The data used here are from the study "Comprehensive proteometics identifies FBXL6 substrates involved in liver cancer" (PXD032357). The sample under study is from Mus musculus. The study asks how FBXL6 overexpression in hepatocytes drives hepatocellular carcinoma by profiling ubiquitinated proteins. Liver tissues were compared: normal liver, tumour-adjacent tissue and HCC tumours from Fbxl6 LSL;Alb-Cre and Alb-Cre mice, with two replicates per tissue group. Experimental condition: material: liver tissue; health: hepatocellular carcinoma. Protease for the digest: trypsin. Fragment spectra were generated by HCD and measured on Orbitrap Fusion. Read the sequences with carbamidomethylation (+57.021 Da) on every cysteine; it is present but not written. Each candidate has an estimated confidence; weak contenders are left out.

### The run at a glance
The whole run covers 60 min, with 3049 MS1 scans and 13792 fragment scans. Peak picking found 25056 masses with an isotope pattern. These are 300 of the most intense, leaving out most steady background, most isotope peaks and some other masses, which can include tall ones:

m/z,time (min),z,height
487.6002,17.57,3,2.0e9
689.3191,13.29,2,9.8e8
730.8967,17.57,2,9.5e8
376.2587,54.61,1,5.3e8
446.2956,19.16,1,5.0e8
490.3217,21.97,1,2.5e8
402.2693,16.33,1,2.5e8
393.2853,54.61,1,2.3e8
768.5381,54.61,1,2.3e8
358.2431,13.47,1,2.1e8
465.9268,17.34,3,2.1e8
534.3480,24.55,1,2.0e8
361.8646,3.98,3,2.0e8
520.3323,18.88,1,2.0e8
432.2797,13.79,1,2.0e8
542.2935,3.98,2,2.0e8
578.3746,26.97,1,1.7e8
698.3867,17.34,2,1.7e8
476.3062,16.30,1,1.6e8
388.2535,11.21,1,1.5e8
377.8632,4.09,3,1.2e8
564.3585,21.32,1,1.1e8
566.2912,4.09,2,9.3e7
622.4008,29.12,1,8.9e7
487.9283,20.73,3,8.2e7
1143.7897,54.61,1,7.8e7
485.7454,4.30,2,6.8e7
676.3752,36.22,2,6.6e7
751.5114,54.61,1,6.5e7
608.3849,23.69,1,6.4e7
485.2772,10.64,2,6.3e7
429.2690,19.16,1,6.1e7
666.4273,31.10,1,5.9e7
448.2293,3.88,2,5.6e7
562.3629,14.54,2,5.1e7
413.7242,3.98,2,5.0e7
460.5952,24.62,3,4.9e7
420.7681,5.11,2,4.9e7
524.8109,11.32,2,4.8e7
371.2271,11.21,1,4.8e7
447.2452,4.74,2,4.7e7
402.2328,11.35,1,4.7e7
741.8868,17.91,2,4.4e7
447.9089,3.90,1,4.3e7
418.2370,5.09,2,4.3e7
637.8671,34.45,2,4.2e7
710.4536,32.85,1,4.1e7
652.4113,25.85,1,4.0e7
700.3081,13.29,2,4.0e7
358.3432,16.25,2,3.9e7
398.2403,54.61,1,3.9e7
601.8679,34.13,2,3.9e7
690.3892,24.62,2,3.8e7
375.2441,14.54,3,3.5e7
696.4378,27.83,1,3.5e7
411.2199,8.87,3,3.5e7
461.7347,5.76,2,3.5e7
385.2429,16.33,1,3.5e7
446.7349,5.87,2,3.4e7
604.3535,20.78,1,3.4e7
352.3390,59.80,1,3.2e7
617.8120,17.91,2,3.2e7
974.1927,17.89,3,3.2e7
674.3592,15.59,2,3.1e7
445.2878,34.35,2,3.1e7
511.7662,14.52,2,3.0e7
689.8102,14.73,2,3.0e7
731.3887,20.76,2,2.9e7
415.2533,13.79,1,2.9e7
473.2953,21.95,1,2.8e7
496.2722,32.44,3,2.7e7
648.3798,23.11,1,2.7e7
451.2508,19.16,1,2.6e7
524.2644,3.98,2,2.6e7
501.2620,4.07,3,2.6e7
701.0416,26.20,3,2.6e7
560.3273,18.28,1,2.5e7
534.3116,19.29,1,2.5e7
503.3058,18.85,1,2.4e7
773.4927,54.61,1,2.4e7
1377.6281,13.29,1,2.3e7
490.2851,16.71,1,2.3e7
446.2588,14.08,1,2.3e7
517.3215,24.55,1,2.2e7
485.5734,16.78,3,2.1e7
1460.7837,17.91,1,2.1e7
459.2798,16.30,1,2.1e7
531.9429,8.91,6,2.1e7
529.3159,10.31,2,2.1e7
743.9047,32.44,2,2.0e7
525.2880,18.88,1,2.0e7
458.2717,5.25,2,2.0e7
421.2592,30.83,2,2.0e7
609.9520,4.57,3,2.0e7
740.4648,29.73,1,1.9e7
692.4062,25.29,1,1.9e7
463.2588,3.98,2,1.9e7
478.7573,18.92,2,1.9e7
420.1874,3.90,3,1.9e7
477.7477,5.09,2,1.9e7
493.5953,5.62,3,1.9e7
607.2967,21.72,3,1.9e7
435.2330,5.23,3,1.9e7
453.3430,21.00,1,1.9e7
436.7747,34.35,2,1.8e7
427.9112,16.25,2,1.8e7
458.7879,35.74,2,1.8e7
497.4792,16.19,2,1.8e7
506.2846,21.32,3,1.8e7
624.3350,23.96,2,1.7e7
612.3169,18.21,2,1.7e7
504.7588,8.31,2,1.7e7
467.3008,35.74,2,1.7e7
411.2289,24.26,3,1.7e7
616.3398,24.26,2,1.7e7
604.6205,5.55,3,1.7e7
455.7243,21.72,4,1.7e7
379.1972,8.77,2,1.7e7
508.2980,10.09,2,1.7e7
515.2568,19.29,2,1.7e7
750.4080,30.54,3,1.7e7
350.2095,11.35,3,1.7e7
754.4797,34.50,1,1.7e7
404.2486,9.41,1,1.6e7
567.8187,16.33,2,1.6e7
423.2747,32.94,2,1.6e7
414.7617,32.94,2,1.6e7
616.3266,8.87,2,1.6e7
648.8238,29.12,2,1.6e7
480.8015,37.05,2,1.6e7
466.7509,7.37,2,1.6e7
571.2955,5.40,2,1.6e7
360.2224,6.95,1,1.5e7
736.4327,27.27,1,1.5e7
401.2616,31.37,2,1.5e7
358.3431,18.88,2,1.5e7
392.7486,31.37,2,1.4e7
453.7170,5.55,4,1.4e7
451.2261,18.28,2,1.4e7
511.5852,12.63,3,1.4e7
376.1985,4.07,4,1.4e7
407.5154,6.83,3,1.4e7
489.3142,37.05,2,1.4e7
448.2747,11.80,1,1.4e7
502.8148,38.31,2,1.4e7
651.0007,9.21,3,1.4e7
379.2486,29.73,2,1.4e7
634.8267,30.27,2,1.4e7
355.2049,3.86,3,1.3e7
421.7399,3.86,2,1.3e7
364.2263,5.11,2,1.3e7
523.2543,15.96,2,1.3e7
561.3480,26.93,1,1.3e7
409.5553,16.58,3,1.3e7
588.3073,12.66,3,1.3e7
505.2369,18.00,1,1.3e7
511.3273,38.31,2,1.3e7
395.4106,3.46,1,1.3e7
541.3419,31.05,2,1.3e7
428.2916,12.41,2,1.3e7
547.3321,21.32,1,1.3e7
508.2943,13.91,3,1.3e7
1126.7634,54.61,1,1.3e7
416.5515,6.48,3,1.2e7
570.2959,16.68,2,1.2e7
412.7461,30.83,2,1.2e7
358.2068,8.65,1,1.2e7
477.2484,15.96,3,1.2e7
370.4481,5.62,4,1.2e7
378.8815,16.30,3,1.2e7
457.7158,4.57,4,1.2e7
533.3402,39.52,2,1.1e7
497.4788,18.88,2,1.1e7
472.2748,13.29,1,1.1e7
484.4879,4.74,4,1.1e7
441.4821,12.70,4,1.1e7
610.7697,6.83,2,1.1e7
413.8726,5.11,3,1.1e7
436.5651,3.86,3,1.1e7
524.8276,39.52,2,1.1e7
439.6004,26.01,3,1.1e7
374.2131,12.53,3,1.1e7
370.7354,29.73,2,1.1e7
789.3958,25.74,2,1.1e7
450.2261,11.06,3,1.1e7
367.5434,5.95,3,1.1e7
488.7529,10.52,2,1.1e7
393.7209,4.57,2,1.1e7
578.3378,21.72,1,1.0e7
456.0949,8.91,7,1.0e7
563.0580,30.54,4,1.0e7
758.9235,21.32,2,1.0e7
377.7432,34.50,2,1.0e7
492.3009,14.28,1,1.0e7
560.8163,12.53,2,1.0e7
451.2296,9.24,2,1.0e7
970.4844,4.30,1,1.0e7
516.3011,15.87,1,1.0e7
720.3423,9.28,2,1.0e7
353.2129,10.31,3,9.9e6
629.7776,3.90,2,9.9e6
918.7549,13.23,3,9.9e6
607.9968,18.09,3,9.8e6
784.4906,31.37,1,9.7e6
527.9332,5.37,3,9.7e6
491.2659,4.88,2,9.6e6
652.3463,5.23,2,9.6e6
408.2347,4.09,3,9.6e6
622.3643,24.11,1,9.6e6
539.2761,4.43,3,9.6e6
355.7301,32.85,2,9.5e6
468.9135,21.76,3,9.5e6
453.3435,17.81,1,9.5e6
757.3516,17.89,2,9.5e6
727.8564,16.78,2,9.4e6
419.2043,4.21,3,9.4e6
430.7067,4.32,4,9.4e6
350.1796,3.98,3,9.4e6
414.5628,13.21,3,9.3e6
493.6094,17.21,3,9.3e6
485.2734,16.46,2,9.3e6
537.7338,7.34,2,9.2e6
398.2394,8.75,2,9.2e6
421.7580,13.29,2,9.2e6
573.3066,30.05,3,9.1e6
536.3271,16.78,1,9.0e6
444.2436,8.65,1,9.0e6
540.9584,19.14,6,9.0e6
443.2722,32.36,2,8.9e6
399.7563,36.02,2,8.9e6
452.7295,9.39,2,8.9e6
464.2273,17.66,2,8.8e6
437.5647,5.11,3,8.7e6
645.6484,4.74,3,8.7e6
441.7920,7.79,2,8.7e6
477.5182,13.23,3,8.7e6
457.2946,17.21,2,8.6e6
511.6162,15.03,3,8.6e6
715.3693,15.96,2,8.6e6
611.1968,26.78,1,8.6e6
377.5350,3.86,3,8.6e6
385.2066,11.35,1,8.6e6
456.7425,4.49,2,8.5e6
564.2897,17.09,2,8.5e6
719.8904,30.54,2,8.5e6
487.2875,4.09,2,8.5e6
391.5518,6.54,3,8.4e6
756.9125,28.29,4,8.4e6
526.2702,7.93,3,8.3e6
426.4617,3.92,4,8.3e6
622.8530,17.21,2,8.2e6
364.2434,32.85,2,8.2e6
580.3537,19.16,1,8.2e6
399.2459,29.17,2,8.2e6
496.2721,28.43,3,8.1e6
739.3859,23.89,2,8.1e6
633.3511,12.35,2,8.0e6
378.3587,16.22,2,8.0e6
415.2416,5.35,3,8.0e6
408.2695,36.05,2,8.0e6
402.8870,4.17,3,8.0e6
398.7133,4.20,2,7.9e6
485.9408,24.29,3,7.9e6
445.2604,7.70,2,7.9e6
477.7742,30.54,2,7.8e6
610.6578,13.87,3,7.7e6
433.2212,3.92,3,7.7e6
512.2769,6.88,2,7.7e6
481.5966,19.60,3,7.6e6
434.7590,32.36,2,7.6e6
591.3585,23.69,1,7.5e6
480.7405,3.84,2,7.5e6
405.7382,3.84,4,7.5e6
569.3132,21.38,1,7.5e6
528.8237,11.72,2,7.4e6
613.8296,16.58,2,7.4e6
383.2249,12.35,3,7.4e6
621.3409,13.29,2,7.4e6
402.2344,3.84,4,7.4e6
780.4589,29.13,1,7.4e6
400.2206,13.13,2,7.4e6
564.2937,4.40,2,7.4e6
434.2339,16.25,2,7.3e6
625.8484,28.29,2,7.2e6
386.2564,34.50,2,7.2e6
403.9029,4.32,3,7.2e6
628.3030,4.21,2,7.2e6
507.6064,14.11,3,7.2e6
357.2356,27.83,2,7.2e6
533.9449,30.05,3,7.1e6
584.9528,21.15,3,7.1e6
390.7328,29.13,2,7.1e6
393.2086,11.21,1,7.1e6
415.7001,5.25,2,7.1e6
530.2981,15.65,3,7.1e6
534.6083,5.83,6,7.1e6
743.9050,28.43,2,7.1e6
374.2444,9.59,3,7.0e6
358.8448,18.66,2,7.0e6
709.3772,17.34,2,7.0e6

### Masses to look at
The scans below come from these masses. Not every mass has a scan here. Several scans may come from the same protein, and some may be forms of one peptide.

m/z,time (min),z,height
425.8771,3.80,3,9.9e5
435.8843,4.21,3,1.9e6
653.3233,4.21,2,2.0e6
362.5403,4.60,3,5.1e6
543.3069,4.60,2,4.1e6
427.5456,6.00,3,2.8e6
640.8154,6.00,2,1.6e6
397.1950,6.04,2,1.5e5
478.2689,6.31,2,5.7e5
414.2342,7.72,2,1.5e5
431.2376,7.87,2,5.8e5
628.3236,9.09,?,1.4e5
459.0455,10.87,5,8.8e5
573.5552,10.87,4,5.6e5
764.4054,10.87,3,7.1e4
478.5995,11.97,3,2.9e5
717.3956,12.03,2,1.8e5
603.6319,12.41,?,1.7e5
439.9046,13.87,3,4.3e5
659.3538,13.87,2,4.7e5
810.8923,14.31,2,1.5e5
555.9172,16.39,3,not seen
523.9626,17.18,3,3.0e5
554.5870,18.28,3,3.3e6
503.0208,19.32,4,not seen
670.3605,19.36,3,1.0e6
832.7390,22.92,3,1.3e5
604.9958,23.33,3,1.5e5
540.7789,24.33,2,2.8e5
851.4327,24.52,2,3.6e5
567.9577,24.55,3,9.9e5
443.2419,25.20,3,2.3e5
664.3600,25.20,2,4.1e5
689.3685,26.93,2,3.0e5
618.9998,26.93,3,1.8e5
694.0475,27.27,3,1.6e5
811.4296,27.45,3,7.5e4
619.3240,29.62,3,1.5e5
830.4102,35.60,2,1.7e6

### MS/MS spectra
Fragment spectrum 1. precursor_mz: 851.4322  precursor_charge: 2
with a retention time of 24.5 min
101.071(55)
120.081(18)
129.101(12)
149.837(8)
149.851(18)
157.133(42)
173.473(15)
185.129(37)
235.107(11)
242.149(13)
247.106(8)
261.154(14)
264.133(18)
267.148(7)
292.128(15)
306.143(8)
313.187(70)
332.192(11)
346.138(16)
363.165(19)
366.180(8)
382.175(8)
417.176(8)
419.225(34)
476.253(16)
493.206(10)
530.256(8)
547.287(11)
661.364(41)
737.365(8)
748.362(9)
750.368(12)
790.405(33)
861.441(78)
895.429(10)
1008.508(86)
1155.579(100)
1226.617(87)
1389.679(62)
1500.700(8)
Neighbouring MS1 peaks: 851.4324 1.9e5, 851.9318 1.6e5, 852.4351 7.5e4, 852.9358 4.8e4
Identified fragments:
mz,ion
1155.579,y9
1226.617,y10
1008.508,y8
861.441,y7
313.187,b3
1389.679,y11
101.071,immonium Q
157.133,a2
661.364,y5
185.129,b2
419.225,y4
790.405,y6
363.165,int. QYA
264.133,int. QY-CO
120.081,immonium F
476.253,b4
292.128,int. QY
261.154,y2
242.149,int. LQ
129.101,y1-H2O
750.368,y12-H2O²⁺
235.107,int. YA
547.287,b5
332.192,y3
895.429,b8-NH3
1500.700,y12-NH3
530.256,b5-NH3
382.175,int. YAF
366.180,int. AFF
Interpretation: ALQYAFFAEK(gg)SANK [0.99]

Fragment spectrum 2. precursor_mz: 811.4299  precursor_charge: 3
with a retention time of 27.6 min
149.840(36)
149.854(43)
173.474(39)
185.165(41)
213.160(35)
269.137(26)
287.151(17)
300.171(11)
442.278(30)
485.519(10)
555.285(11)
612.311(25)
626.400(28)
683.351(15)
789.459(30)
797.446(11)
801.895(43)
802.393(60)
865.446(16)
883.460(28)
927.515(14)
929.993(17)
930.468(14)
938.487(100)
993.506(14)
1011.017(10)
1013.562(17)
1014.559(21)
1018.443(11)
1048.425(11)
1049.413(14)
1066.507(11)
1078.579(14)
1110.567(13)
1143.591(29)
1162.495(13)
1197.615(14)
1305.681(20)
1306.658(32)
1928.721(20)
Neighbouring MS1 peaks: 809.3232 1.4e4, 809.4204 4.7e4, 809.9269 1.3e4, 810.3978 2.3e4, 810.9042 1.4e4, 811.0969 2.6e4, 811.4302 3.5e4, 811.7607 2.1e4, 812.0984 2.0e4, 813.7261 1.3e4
Identified fragments:
mz,ion
938.487,y16²⁺
185.165,a2
213.160,b2
883.460,y9
269.137,y5-H2O²⁺
612.311,y6
929.993,b17-H2O²⁺
865.446,y9-H2O
683.351,y7
1197.615,y11
993.506,y10-H2O
930.468,b17-NH3²⁺
555.285,y5
Interpretation: LVAQGSPPLK(gg)EWQSLAGPHSSK via the M+1 peak [0.90]

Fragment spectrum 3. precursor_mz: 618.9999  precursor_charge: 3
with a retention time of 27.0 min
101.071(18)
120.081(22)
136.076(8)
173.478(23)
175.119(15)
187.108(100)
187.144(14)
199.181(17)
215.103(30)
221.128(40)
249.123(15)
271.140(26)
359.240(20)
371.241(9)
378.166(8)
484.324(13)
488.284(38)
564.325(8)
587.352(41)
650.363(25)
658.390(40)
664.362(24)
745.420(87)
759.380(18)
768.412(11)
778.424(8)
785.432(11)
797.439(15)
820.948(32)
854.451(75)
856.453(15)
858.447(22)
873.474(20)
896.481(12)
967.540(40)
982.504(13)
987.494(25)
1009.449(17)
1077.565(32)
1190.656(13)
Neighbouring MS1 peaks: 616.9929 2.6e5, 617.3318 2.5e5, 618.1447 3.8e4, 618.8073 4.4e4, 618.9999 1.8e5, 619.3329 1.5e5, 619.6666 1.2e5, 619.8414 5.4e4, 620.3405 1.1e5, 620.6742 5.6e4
Identified fragments:
mz,ion
187.108,a2
745.420,y7
587.352,y5
658.390,y6
488.284,y4
1077.565,y10
820.948,y14²⁺
215.103,b2
664.362,y12²⁺
120.081,immonium F
359.240,y3
873.474,y8
101.071,immonium Q
175.119,y1
856.453,y8-NH3
1190.656,y11
982.504,b8
785.432,y13²⁺
778.424,b6
564.325,int. AK(gg)HL
Interpretation: DVAK(gg)HLGFQSAVEALR [0.99]

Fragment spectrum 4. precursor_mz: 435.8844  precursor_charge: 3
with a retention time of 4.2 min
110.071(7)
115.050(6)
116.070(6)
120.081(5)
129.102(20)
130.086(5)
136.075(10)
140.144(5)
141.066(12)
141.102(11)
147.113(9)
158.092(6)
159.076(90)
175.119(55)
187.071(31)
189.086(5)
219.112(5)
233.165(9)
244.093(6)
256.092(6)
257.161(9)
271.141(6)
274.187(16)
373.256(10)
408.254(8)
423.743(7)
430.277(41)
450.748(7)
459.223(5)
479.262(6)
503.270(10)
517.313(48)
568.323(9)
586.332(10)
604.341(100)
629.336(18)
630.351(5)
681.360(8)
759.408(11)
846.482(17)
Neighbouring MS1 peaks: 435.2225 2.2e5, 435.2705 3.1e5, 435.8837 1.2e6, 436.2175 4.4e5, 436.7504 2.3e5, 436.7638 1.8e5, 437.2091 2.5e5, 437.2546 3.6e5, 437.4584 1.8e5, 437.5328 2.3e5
Identified fragments:
mz,ion
604.341,y6
159.076,a2
175.119,y1
517.313,y5
430.277,y4
187.071,b2
846.482,y7
274.187,y2
586.332,y6-H2O
373.256,y3
257.161,y2-NH3
423.743,y7²⁺
244.093,b3
479.262,y8-H2O²⁺
158.092,y1-NH3
459.223,int. SEK(gg)
Interpretation: DAGSEK(gg)SSGVVR [0.99]

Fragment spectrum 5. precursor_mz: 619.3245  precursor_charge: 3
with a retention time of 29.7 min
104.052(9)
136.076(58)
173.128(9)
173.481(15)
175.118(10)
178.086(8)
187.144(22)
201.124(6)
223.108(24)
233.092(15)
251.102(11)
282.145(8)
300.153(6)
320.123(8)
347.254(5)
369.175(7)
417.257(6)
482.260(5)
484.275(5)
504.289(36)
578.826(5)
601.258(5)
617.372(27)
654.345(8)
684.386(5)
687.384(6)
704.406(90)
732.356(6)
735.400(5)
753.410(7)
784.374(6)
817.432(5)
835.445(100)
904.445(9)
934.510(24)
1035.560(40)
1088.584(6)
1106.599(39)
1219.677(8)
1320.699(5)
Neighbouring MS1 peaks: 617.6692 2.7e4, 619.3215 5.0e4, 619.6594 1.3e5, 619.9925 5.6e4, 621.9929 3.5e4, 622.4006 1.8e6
Identified fragments:
mz,ion
835.445,y6
704.406,y5
136.076,immonium Y
1035.560,y8
1106.599,y9
504.289,y3
617.372,y4
223.108,a2
934.510,y7
233.092,b2-H2O
251.102,b2
175.118,y1
173.128,int. TV-CO
904.445,b9-H2O
104.052,immonium M
1219.677,y10
282.145,int. PTT-H2O
320.123,b3-H2O
300.153,int. PTT
732.356,b7-H2O
417.257,y2
1088.584,y9-H2O
201.124,int. TV
687.384,y5-NH3
484.275,int. PTTIA
817.432,y6-H2O
Interpretation: YSSPTTIATVMSLSK(gg)R [0.99]

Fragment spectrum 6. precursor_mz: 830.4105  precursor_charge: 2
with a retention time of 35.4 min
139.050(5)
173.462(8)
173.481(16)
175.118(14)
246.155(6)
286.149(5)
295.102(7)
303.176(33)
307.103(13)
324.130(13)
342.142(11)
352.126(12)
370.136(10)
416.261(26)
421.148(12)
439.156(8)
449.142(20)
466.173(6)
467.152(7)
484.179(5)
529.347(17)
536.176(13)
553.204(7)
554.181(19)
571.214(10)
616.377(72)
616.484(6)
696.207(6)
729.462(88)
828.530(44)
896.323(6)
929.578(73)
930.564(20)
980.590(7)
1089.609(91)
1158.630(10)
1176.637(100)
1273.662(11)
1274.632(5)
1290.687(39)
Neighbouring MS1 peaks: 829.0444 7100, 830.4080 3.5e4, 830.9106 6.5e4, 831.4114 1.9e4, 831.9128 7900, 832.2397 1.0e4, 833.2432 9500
Identified fragments:
mz,ion
1176.637,y11
1089.609,y10
729.462,y7
929.578,y9
616.377,y6
828.530,y8
1290.687,y12
303.176,y3
416.261,y4
449.142,int. SNSC
554.181,b7-NH3
529.347,y5
175.118,y1
352.126,b5-H2O
1273.662,y12-NH3
342.142,a5
571.214,b7
370.136,b5
1158.630,y11-H2O
467.152,b6-NH3
553.204,b7-H2O
466.173,b6-H2O
246.155,y2
484.179,b6
286.149,y3-NH3
Interpretation: GGN(-nh3)ASNSCTVLSLLGAR [0.70]

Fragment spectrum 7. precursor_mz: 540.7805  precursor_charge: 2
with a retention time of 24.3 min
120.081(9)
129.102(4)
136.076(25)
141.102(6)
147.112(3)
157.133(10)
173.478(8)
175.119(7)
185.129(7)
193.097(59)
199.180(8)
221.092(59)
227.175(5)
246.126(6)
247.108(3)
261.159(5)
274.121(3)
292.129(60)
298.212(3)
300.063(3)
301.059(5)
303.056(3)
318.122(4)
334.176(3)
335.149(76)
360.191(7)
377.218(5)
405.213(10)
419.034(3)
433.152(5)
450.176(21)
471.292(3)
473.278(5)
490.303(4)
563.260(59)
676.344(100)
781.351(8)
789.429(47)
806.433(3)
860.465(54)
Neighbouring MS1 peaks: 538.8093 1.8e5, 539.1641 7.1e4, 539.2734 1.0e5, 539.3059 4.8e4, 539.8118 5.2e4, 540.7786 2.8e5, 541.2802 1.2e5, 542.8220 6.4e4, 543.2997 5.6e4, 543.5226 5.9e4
Identified fragments:
mz,ion
676.344,y5
335.149,y2
292.129,b3
193.097,a2
563.260,y4
221.092,b2
860.465,y7
789.429,y6
136.076,immonium Y
450.176,y3
157.133,int. AL-CO
405.213,b4
199.180,int. LL-CO
175.119,y1
185.129,int. AL
433.152,y3-NH3
377.218,a4
227.175,int. LL
318.122,y2-NH3
298.212,int. ALL
274.121,b3-H2O
Interpretation: GYALLIDCR [0.99]

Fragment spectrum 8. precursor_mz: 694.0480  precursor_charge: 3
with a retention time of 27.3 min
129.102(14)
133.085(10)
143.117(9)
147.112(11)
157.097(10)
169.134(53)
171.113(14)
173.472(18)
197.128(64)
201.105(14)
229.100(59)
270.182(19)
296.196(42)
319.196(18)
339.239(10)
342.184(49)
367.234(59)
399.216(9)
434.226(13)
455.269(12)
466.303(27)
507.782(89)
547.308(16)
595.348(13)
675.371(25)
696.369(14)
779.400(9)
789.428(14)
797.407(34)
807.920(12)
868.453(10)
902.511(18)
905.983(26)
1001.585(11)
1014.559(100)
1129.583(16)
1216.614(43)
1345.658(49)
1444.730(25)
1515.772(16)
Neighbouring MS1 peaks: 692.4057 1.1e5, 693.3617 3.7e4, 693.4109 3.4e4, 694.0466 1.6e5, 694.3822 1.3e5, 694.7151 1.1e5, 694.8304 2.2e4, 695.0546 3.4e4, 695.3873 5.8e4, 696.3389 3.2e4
Identified fragments:
mz,ion
1014.559,y8
507.782,y8²⁺
197.128,int. PV
367.234,b4
169.134,int. PV-CO
1345.658,y11
1216.614,y10
296.196,int. PVV
466.303,b5
905.983,y16²⁺
1444.730,y12
675.371,y6
270.182,b3
319.196,y3
1515.772,y13
1129.583,y9
547.308,y5
129.102,a2
171.113,int. GI
696.369,int. PK(gg)QLD
595.348,int. PVVAVE
434.226,y4
807.920,y14²⁺
147.112,y1
157.097,b2
339.239,a4
143.117,int. GI-CO
Interpretation: VGIPVVAVESDPK(gg)QLDTAK [0.99]

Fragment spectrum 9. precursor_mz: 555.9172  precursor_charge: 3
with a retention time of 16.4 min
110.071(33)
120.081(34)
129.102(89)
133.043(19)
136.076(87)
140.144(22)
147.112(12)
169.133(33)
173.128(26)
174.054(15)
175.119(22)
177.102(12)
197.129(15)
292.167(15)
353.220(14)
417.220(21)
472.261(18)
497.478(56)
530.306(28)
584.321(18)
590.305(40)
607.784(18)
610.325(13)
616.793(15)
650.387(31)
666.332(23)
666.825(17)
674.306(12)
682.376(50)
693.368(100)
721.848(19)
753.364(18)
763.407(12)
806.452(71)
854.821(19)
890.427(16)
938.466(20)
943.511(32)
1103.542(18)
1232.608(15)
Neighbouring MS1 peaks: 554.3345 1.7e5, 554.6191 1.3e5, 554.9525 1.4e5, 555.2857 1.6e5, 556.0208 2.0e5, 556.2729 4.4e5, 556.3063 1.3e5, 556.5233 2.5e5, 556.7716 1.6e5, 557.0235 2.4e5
Identified fragments:
mz,ion
136.076,immonium Y
590.305,y4
120.081,immonium F
110.071,immonium H
175.119,y1
753.364,y5
890.427,y6
674.306,y10²⁺
Interpretation: GGGFEQEAHYPQW(kyn)R [0.40]

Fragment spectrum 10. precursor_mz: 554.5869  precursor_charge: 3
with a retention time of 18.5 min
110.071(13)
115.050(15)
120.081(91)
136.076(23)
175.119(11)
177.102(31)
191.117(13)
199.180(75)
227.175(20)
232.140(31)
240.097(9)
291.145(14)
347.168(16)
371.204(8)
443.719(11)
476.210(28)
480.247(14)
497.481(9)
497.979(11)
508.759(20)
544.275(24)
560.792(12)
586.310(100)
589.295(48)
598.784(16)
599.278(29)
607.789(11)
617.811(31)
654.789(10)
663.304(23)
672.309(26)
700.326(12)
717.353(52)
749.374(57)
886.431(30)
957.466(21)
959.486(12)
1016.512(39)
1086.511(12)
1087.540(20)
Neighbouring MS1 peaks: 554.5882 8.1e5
Identified fragments:
mz,ion
586.310,y4
120.081,immonium F
749.374,y5
886.431,y6
599.278,y9-NH3²⁺
672.309,y10²⁺
663.304,y10-H2O²⁺
136.076,immonium Y
957.466,y7
598.784,y9-H2O²⁺
115.050,b2
110.071,immonium H
1086.511,y8
443.719,y6²⁺
607.789,y9²⁺
175.119,y1
Interpretation: GGGFEQEAHYPQWR [0.99]

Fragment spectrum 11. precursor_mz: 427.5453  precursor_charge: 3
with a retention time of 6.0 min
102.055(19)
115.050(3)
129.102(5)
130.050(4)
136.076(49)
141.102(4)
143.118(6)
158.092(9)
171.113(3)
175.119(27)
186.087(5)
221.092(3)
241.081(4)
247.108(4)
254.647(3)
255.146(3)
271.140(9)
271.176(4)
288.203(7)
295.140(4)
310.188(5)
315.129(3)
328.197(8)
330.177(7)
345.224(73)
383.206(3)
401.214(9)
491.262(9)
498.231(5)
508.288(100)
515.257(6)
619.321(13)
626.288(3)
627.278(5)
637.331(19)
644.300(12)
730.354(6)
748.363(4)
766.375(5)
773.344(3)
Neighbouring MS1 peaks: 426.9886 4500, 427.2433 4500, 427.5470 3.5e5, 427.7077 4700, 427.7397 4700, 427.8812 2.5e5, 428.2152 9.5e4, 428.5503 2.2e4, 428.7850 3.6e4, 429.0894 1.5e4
Identified fragments:
mz,ion
508.288,y4
345.224,y3
136.076,immonium Y
175.119,y1
637.331,y5
102.055,immonium E
619.321,y5-H2O
644.300,b5
491.262,y4-NH3
401.214,b3
158.092,y1-NH3
328.197,y3-NH3
288.203,y2
330.177,b2
515.257,b4
143.118,int. GL-CO
627.278,b5-NH3
766.375,y6
186.087,int. AN
498.231,b4-NH3
271.176,y2-NH3
748.363,y6-H2O
626.288,b5-H2O
171.113,int. GL
315.129,int. ANE
773.344,b6
383.206,b3-H2O
221.092,int. YG
254.647,y4²⁺
Interpretation: SK(gg)ANEEYGLR [0.99]

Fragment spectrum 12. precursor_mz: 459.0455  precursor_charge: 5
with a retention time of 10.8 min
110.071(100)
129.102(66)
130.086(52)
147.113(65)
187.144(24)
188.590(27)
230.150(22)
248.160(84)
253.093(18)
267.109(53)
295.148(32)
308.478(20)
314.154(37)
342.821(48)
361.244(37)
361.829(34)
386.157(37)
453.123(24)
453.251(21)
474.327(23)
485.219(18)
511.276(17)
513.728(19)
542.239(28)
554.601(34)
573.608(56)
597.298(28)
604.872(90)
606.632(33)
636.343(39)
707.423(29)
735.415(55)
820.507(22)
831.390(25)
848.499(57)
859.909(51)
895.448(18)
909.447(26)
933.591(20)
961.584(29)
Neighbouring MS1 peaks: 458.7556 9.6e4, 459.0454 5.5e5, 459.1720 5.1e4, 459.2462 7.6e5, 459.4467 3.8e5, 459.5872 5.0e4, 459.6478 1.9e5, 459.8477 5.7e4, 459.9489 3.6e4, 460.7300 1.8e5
Identified fragments:
mz,ion
110.071,immonium H
604.872,y11²⁺
248.160,y2
129.102,y1-H2O
147.113,y1
573.608,b14³⁺
267.109,b2
130.086,y1-NH3
859.909,b14²⁺
636.343,int. PDRPIG
386.157,b3-H2O
361.244,y3
554.601,b13³⁺
361.829,b8³⁺
606.632,b15³⁺
542.239,b8²⁺
909.447,b15²⁺
831.390,b6
474.327,y4
230.150,y2-H2O
253.093,int. HD
Interpretation: HEHK(gg)GQHDPDRPIGVLLTK [0.99]

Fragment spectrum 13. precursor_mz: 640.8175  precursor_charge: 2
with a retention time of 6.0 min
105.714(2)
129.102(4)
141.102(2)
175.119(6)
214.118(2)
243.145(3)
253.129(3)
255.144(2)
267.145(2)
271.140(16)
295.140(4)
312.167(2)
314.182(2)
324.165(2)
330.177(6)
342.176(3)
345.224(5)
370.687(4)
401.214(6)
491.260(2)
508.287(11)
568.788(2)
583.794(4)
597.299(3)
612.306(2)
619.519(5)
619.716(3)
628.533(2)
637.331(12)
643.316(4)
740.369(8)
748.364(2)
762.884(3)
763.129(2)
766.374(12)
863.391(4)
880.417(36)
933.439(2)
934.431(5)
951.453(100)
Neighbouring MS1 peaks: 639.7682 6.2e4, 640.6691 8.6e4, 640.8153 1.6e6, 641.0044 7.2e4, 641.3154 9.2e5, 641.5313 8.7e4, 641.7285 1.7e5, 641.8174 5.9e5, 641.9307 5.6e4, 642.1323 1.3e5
The same neutral mass as scan 11, at another charge and at about the same time. Recurring here: scan 11's b2, b3, y1, y3, y4, y5 and y6.
Identified fragments:
mz,ion
951.453,y8
880.417,y7
637.331,y5
766.374,y6
508.287,y4
330.177,b2
401.214,b3
175.119,y1
345.224,y3
934.431,y8-NH3
863.391,y7-NH3
597.299,y9²⁺
748.364,y6-H2O
933.439,y8-H2O
314.182,int. K(gg)A
312.167,b2-H2O
491.260,y4-NH3
Interpretation: SK(gg)ANEEYGLR [0.99]

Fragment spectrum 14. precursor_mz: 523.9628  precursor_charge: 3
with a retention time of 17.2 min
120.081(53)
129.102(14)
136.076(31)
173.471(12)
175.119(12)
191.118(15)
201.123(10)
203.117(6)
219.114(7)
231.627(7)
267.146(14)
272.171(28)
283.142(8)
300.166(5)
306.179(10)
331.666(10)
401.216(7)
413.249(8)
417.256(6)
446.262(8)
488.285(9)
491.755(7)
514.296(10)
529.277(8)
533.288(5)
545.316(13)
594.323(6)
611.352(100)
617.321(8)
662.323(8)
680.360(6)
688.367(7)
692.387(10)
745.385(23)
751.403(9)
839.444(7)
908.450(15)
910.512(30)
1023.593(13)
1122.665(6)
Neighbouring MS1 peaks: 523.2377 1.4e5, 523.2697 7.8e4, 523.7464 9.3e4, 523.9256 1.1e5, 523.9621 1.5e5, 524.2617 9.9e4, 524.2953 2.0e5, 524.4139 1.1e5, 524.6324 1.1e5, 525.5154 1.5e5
Identified fragments:
mz,ion
611.352,y5
120.081,immonium F
910.512,y7
272.171,y2
191.118,a2
1023.593,y8
175.119,y1
306.179,y5²⁺
514.296,y4
201.123,int. TV
413.249,int. IGK(gg)
529.277,b5-H2O
219.114,b2
401.216,y3
594.323,y5-NH3
1122.665,y9
300.166,int. GK(gg)
Interpretation: FAQTVIGK(gg)PIEPR [0.99]

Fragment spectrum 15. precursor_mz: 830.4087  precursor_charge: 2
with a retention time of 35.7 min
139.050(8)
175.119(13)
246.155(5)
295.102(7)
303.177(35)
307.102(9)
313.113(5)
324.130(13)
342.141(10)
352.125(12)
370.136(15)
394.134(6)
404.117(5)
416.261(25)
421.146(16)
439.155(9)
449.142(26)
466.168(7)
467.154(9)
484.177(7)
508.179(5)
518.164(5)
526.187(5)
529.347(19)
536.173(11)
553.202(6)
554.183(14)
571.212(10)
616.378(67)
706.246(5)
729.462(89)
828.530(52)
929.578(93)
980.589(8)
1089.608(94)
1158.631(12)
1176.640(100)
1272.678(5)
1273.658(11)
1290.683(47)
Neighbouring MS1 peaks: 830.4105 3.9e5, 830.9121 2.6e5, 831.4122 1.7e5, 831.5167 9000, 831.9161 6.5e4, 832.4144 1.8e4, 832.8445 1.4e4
Identified fragments:
mz,ion
1176.640,y11
1089.608,y10
929.578,y9
729.462,y7
616.378,y6
828.530,y8
1290.683,y12
303.177,y3
449.142,int. SNSC
416.261,y4
529.347,y5
370.136,b5
554.183,b7-NH3
175.119,y1
352.125,b5-H2O
1158.631,y11-H2O
1273.658,y12-NH3
571.212,b7
342.141,a5
467.154,b6-NH3
466.168,b6-H2O
484.177,b6
553.202,b7-H2O
1272.678,y12-H2O
313.113,int. GN(-nh3)AS
246.155,y2
Interpretation: GGN(-nh3)ASNSCTVLSLLGAR [0.70]

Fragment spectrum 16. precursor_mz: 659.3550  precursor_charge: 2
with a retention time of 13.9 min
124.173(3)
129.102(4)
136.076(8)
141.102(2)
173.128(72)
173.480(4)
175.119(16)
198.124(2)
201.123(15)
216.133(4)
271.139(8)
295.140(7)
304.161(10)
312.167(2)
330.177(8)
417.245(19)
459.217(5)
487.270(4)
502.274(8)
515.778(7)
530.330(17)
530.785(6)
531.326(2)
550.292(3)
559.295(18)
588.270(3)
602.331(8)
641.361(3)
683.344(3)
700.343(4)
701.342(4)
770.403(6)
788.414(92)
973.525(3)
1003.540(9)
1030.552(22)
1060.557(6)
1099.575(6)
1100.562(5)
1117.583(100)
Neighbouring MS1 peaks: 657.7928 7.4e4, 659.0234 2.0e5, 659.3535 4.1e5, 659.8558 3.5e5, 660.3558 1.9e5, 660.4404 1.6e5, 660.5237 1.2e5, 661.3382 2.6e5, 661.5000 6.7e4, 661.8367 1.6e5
Identified fragments:
mz,ion
1117.583,y8
788.414,y6
173.128,a2
1030.552,y7
417.245,y3
559.295,y8²⁺
530.330,y4
175.119,y1
201.123,b2
304.161,y2
330.177,int. SK(gg)
515.778,y7²⁺
770.403,y6-H2O
1099.575,y8-H2O
1100.562,y8-NH3
459.217,int. SK(gg)E
641.361,y5-H2O
550.292,y8-H2O²⁺
312.167,int. SK(gg)-H2O
Interpretation: SISK(gg)EEILER [0.99]

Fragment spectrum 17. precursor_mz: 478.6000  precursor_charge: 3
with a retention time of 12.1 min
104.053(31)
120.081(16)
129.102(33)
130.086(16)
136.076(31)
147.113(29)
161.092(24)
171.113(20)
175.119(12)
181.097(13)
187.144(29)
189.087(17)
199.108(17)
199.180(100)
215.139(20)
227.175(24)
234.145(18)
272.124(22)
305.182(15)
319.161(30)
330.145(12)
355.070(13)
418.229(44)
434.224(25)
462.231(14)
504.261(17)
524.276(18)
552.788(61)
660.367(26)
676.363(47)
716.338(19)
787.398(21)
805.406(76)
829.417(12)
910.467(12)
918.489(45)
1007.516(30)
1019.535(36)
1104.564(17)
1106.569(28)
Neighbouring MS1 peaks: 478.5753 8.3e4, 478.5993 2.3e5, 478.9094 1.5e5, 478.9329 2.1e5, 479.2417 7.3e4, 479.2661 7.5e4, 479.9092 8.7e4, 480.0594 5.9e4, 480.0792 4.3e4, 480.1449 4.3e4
Identified fragments:
mz,ion
199.180,a2
805.406,y6
676.363,y5
918.489,y7
1019.535,y8
129.102,y1-H2O
147.113,y1
187.144,int. IT-CO
1106.569,y9
434.224,y4
227.175,b2
161.092,int. TS-CO
787.398,y6-H2O
215.139,int. IT
234.145,y2
189.087,int. TS
130.086,y1-NH3
305.182,y3
Interpretation: IITSTLEK(gg)EASK [0.99]

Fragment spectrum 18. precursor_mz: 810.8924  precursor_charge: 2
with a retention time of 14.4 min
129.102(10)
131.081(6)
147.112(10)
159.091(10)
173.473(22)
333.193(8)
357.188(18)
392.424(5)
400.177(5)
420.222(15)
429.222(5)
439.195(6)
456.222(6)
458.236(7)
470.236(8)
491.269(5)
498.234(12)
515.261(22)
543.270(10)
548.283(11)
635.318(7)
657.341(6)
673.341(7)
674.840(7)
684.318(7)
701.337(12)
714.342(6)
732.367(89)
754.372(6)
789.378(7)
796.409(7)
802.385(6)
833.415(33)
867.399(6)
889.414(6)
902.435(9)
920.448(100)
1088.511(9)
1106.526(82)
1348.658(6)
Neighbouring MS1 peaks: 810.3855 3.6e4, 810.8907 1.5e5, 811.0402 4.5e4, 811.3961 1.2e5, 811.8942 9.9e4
Identified fragments:
mz,ion
920.448,y9
732.367,y7
1106.526,y10
833.415,y8
515.261,b4
357.188,int. NK(gg)
420.222,y3
498.234,b4-NH3
701.337,b5
548.283,y5
147.112,y1
543.270,int. NK(gg)W
159.091,immonium W
129.102,y1-H2O
902.435,y9-H2O
1088.511,y10-H2O
333.193,y2
673.341,a5
674.840,y11²⁺
635.318,y6
684.318,b5-NH3
131.081,a2
889.414,b7
1348.658,y11
802.385,precursor-NH3²⁺
491.269,y4
429.222,int. K(gg)W
Interpretation: SANK(gg)WSTPSGASWK [0.99]

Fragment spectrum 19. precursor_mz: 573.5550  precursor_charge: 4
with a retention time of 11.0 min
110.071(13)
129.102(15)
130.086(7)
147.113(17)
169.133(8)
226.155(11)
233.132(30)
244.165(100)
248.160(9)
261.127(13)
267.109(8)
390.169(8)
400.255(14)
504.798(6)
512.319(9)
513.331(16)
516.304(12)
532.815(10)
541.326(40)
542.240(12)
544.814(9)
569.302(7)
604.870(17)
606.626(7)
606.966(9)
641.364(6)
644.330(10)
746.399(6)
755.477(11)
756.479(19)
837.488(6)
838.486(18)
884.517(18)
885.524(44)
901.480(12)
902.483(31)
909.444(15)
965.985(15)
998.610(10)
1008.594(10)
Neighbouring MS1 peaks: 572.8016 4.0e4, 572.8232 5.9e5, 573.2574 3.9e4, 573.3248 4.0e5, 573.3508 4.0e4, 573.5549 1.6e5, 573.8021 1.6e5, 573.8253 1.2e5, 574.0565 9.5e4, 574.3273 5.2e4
The same neutral mass as scan 12, in a different charge state and at about the same time. Recurring here: scan 12's b2, b8²⁺, b15²⁺, b15³⁺, y1, y2 and y11²⁺.
Identified fragments:
mz,ion
147.113,y1
604.870,y11²⁺
965.985,b16²⁺
129.102,y1-H2O
909.444,b15²⁺
110.071,immonium H
542.240,b8²⁺
644.330,b16³⁺
606.966,b15³⁺+i
248.160,y2
267.109,b2
130.086,y1-NH3
569.302,precursor-NH3⁴⁺
606.626,b15³⁺
Interpretation: HEHK(gg)GQHDPDRPIGVLLTK [0.90]

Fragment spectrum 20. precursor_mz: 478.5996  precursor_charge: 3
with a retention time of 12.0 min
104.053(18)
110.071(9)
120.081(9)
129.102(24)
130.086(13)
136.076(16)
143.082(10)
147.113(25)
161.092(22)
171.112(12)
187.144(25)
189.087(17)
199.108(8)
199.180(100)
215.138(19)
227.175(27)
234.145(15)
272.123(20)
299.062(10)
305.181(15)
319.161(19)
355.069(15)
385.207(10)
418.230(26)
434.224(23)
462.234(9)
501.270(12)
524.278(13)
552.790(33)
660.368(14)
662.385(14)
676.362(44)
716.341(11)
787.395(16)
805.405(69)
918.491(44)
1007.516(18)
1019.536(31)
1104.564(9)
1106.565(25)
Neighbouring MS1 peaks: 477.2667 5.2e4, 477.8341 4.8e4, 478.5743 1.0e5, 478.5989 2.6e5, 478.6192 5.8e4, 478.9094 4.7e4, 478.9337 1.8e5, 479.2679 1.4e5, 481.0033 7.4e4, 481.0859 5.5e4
Same precursor as scan 17 and at about the same time. Shared peaks include that scan's y2, y3, y4, y5, y6, y7, y8 and y9.
Identified fragments:
mz,ion
199.180,a2
805.405,y6
676.362,y5
918.491,y7
1019.536,y8
227.175,b2
1106.565,y9
187.144,int. IT-CO
147.113,y1
129.102,y1-H2O
434.224,y4
161.092,int. TS-CO
215.138,int. IT
189.087,int. TS
787.395,y6-H2O
234.145,y2
305.181,y3
130.086,y1-NH3
501.270,y8-H2O²⁺
Interpretation: IITSTLEK(gg)EASK [0.99]

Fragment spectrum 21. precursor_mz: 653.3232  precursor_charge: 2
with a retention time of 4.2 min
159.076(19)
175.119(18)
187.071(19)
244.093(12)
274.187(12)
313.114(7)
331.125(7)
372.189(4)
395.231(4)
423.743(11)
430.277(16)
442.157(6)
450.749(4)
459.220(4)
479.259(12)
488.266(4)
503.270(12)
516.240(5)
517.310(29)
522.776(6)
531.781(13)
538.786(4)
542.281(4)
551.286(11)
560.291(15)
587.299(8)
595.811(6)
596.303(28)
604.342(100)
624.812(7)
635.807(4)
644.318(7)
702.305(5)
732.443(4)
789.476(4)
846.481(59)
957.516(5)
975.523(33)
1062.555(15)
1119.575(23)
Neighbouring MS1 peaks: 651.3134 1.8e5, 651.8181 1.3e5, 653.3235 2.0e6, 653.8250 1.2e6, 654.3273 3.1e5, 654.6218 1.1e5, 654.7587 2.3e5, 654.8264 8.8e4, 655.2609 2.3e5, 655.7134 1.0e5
The same neutral mass as scan 4, at another charge and at about the same time. Shared peaks include scan 4's b3, y1, y2, y4, y5, y6, y7 and y7²⁺.
Identified fragments:
mz,ion
604.342,y6
846.481,y7
975.523,y8
517.310,y5
1119.575,y10
187.071,b2
159.076,a2
175.119,y1
430.277,y4
1062.555,y9
560.291,y10²⁺
531.781,y9²⁺
244.093,b3
274.187,y2
479.259,y8-H2O²⁺
551.286,y10-H2O²⁺
423.743,y7²⁺
587.299,y11-NH3²⁺
644.318,precursor-H2O²⁺
331.125,b4
313.114,b4-H2O
595.811,y11²⁺
442.157,b5-H2O
522.776,y9-H2O²⁺
702.305,b6
957.516,y8-H2O
516.240,int. GSEK(gg)
459.220,int. SEK(gg)
488.266,y8²⁺
372.189,int. EK(gg)
Interpretation: DAGSEK(gg)SSGVVR [0.99]

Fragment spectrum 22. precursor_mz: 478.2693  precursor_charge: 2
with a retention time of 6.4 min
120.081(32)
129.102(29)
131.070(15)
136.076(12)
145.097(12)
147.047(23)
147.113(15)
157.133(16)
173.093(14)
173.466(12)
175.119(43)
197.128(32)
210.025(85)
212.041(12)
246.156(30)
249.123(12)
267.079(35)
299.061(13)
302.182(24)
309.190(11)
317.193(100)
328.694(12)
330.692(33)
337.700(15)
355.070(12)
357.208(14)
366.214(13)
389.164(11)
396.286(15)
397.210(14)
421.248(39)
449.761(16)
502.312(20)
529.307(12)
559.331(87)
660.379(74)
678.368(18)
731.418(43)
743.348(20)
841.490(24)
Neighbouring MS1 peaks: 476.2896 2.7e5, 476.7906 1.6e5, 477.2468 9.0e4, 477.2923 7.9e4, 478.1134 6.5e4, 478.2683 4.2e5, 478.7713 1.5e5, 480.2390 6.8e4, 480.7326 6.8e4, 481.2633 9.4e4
Identified fragments:
mz,ion
317.193,y3
559.331,y4
660.379,y5
175.119,y1
731.418,y6
330.692,y5²⁺
197.128,a2
246.156,y2
173.093,int. AT
357.208,y6-H2O²⁺
397.210,b4
366.214,y6²⁺
145.097,int. AT-CO
Interpretation: (pyro)-QLATK(gg)AAR [0.99]

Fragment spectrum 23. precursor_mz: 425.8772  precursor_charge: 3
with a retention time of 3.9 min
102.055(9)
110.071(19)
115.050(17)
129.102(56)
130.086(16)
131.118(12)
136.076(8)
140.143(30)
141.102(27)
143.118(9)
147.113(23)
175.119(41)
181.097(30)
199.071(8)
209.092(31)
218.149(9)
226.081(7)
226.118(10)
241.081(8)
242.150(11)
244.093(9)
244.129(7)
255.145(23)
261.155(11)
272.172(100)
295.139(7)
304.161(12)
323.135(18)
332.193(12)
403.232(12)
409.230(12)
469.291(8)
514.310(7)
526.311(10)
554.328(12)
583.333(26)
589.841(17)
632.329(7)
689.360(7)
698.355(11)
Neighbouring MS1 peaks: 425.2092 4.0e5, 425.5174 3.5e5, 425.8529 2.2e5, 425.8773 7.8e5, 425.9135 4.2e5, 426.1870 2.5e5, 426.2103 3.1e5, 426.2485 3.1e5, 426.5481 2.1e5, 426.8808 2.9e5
Identified fragments:
mz,ion
129.102,y1-H2O
147.113,y1
130.086,y1-NH3
332.193,y3
261.155,y2
242.150,b2
102.055,immonium E
244.129,y2-NH3
689.360,y5
Interpretation: LQEDTDK(gg)ANK [0.90]

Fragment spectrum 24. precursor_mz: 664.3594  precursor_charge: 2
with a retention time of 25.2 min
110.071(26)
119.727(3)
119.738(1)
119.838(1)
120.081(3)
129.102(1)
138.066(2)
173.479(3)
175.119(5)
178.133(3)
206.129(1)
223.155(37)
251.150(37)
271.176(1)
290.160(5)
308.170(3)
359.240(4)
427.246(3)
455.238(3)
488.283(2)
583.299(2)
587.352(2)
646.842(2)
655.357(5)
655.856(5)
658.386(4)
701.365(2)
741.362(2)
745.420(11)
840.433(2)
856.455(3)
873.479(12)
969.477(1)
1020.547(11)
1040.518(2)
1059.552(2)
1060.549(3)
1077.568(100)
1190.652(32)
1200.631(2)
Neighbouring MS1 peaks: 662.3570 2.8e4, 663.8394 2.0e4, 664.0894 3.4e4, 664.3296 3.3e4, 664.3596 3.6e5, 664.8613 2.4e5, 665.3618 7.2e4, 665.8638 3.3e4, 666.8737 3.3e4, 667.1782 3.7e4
Relative to scan 3, this peptide measures about 527.27 Da lighter. Recurring here: scan 3's y3, y4, y5, y6, y7, y8, y10 and y11. Moved by the same mass: that scan's b6 to 251.150 (b2 here), b8 to 455.238 (b4 here).
Identified fragments:
mz,ion
1077.568,y10
223.155,a2
251.150,b2
1190.652,y11
110.071,immonium H
873.479,y8
745.420,y7
1020.547,y9
655.856,precursor-H2O²⁺+i
175.119,y1
290.160,b3-H2O
655.357,precursor-H2O²⁺
359.240,y3
658.386,y6
120.081,immonium F
455.238,b4
308.170,b3
1060.549,y10-NH3
427.246,a4
856.455,y8-NH3
1059.552,y10-H2O
583.299,b5
488.283,y4
587.352,y5
1040.518,b10
840.433,b8
741.362,b7
271.176,y2-NH3
969.477,b9
Interpretation: HLGFQSAVEALR [0.99]

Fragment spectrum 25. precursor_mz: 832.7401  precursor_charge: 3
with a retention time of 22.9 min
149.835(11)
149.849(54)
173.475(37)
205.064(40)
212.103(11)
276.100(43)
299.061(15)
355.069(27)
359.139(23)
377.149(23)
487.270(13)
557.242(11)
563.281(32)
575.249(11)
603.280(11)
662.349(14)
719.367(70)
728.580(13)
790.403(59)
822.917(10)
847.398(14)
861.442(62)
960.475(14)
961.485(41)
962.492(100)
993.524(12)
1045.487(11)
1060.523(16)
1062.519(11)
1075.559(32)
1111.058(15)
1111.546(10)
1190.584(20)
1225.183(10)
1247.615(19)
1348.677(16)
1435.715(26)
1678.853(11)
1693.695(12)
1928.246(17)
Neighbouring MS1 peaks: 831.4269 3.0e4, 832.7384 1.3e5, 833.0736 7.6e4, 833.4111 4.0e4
Identified fragments:
mz,ion
962.492,y10
719.367,y7
861.442,y9
790.403,y8
276.100,b3
961.485,y18²⁺
205.064,b2
563.281,y5
1075.559,y11
1435.715,y15
377.149,b4
359.139,b4-H2O
1190.584,y12
1247.615,y13
1348.677,y14
1060.523,y20²⁺
1111.058,y21²⁺
662.349,y6
487.270,int. PFK(gg)
212.103,b3-CH4SO
575.249,b6
557.242,b6-H2O
Interpretation: M(ox)GATPTPFK(gg)STGDITAAGVTEASR [0.99]

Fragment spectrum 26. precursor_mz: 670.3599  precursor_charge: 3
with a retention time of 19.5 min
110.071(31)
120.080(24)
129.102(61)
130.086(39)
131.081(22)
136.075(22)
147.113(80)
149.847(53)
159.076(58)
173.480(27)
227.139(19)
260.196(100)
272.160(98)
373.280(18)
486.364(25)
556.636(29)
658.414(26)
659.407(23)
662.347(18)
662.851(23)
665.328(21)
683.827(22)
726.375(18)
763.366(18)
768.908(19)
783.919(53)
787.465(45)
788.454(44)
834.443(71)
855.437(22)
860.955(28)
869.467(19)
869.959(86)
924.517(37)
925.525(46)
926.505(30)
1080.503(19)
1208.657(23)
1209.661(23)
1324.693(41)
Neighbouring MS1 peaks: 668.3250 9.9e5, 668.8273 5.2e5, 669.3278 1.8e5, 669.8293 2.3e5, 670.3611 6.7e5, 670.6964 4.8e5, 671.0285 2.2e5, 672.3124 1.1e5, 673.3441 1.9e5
Identified fragments:
mz,ion
260.196,y2
272.160,b3
147.113,y1
129.102,y1-H2O
159.076,b2
787.465,y7
130.086,y1-NH3
924.517,y8
110.071,immonium H
860.955,y15-NH3²⁺
658.414,y6
486.364,y4
1209.661,y11+i
662.851,y12²⁺+i
1208.657,y11
131.081,a2
869.467,y15²⁺
373.280,y3
662.347,y12²⁺
Interpretation: TGLATK(gg)DGNLHEGDIILK [0.99]

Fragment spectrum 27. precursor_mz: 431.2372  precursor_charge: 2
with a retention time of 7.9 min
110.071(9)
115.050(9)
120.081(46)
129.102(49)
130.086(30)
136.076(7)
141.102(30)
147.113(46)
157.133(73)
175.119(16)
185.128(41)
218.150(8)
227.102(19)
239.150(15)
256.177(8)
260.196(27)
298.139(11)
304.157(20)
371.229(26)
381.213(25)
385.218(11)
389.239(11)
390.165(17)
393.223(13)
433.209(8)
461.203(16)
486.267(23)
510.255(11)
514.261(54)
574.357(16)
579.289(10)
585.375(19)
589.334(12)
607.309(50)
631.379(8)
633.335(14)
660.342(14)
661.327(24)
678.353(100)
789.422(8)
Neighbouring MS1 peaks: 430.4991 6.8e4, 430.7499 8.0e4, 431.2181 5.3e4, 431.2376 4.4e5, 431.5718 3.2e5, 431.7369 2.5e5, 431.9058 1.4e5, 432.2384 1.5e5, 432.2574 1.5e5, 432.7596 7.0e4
Identified fragments:
mz,ion
129.102,y1-H2O
147.113,y1
130.086,y1-NH3
260.196,y2
371.229,y3-H2O
574.357,y5
389.239,y3
631.379,y6
Interpretation: TEGGKEIK [0.85]

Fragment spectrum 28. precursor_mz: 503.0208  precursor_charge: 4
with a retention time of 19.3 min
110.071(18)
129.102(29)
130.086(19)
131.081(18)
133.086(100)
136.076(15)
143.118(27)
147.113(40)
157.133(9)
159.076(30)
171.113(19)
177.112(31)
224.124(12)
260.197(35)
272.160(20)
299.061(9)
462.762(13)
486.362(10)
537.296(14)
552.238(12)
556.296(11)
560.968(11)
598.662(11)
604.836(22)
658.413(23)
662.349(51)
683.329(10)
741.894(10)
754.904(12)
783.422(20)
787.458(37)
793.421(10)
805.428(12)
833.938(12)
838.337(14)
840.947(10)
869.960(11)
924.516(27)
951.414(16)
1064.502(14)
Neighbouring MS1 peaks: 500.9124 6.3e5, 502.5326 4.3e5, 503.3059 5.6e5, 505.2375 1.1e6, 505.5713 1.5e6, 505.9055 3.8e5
The same neutral mass as scan 26, at another charge and at about the same time. The peaks in common include that scan's b3, y1, y2, y4, y6, y7, y8 and y12²⁺.
Identified fragments:
mz,ion
662.349,y12²⁺
147.113,y1
787.458,y7
260.197,y2
159.076,b2
129.102,y1-H2O
143.118,int. GL-CO
924.516,y8
658.413,y6
604.836,y11²⁺
272.160,b3
783.422,y13²⁺
130.086,y1-NH3
171.113,int. GL
131.081,a2
110.071,immonium H
462.762,y8²⁺
833.938,y14²⁺
556.296,y14³⁺
486.362,y4
Interpretation: TGLATK(gg)DGNLHEGDIILK [0.99]

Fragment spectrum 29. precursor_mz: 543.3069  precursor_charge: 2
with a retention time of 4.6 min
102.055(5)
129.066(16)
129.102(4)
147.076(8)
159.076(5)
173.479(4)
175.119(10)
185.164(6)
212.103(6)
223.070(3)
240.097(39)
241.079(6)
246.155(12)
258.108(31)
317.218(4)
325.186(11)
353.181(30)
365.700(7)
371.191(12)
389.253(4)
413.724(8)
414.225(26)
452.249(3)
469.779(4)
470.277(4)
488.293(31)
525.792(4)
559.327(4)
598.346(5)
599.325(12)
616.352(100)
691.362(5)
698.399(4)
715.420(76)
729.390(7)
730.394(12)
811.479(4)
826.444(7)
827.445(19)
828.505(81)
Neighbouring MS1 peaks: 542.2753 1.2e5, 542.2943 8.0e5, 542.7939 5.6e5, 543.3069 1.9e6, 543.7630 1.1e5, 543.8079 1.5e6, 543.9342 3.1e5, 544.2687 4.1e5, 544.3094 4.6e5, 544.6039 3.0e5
Identified fragments:
mz,ion
616.352,y4
828.505,y6
715.420,y5
240.097,b2-H2O
258.108,b2
488.293,y3
353.181,b3-H2O
599.325,y4-NH3
246.155,y2
371.191,b3
175.119,y1
241.079,b2-NH3
102.055,a1
698.399,y5-NH3
811.479,y6-NH3
452.249,b4-H2O
Interpretation: EQLVQK(gg)AR [0.99]

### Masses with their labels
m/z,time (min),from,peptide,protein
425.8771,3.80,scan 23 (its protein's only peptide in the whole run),LQEDTDK(gg)ANK,Tpr (rests on one peptide)
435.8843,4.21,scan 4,DAGSEK(gg)SSGVVR,Tjp2
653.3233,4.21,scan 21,DAGSEK(gg)SSGVVR,Tjp2
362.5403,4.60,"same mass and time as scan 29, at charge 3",EQLVQK(gg)AR,Ywhag
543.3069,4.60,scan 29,EQLVQK(gg)AR,Ywhag
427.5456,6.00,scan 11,SK(gg)ANEEYGLR,Tjp2
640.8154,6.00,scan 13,SK(gg)ANEEYGLR,Tjp2
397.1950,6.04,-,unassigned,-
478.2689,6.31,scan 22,(pyro)-QLATK(gg)AAR,H3-3a (or a close relative)
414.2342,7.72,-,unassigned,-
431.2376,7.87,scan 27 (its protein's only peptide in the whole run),TEGGKEIK,Ank3 (rests on one peptide)
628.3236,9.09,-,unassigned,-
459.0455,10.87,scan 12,HEHK(gg)GQHDPDRPIGVLLTK,Tjp2
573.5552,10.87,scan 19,HEHK(gg)GQHDPDRPIGVLLTK,Tjp2
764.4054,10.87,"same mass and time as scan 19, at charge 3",HEHK(gg)GQHDPDRPIGVLLTK,Tjp2
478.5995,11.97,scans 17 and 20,IITSTLEK(gg)EASK,Ehhadh
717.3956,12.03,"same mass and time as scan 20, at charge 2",IITSTLEK(gg)EASK,Ehhadh
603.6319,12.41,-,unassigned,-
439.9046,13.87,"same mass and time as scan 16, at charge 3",SISK(gg)EEILER,Ehhadh
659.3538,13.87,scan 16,SISK(gg)EEILER,Ehhadh
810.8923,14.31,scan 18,SANK(gg)WSTPSGASWK,Ehhadh
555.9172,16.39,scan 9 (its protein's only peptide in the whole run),GGGFEQEAHYPQW(kyn)R (only a guess),"Mtmr9, if the peptide is right (rests on one peptide)"
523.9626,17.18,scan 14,FAQTVIGK(gg)PIEPR,Ehhadh
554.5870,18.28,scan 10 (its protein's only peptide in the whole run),GGGFEQEAHYPQWR,Mtmr9 (rests on one peptide)
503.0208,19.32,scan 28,TGLATK(gg)DGNLHEGDIILK,Tjp2
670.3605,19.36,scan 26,TGLATK(gg)DGNLHEGDIILK,Tjp2
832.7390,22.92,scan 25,M(ox)GATPTPFK(gg)STGDITAAGVTEASR,Tjp2
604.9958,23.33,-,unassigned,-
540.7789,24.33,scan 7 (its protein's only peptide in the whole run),GYALLIDCR,Galk1 (rests on one peptide)
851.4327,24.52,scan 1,ALQYAFFAEK(gg)SANK,Ehhadh
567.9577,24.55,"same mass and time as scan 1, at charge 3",ALQYAFFAEK(gg)SANK,Ehhadh
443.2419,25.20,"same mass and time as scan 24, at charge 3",HLGFQSAVEALR,Khk
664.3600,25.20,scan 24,HLGFQSAVEALR,Khk
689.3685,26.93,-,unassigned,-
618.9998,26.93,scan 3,DVAK(gg)HLGFQSAVEALR,Khk
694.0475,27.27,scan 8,VGIPVVAVESDPK(gg)QLDTAK,Ehhadh
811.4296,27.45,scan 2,LVAQGSPPLK(gg)EWQSLAGPHSSK via the M+1 peak,Ehhadh
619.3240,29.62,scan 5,YSSPTTIATVMSLSK(gg)R,Ehhadh
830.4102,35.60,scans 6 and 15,GGN(-nh3)ASNSCTVLSLLGAR (uncertain),"Khk, if the peptide is right"

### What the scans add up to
- Scans 1, 2, 5, 8, 14, 16, 17, 18 and 20: 8 peptides of Peroxisomal bifunctional enzyme (Ehhadh, Q9DBM2). These scans cover residues 182-194, 265-288, 317-335, 337-348, 445-460, 608-617 and 696-717 of its 718 residues.
- Scans 3 and 24: 2 peptides of Ketohexokinase (Khk, E9Q1Q9). These scans cover residues 239-254 of its 343 residues. Scans 6 and 15 may belong here too.
- Scans 4, 11, 12, 13, 19, 21, 25, 26 and 28: 5 peptides of Tight junction protein 2 (Tjp2, Q9Z0U1). These scans cover residues 274-302, 315-332, 432-455 and 746-757 of its 1167 residues.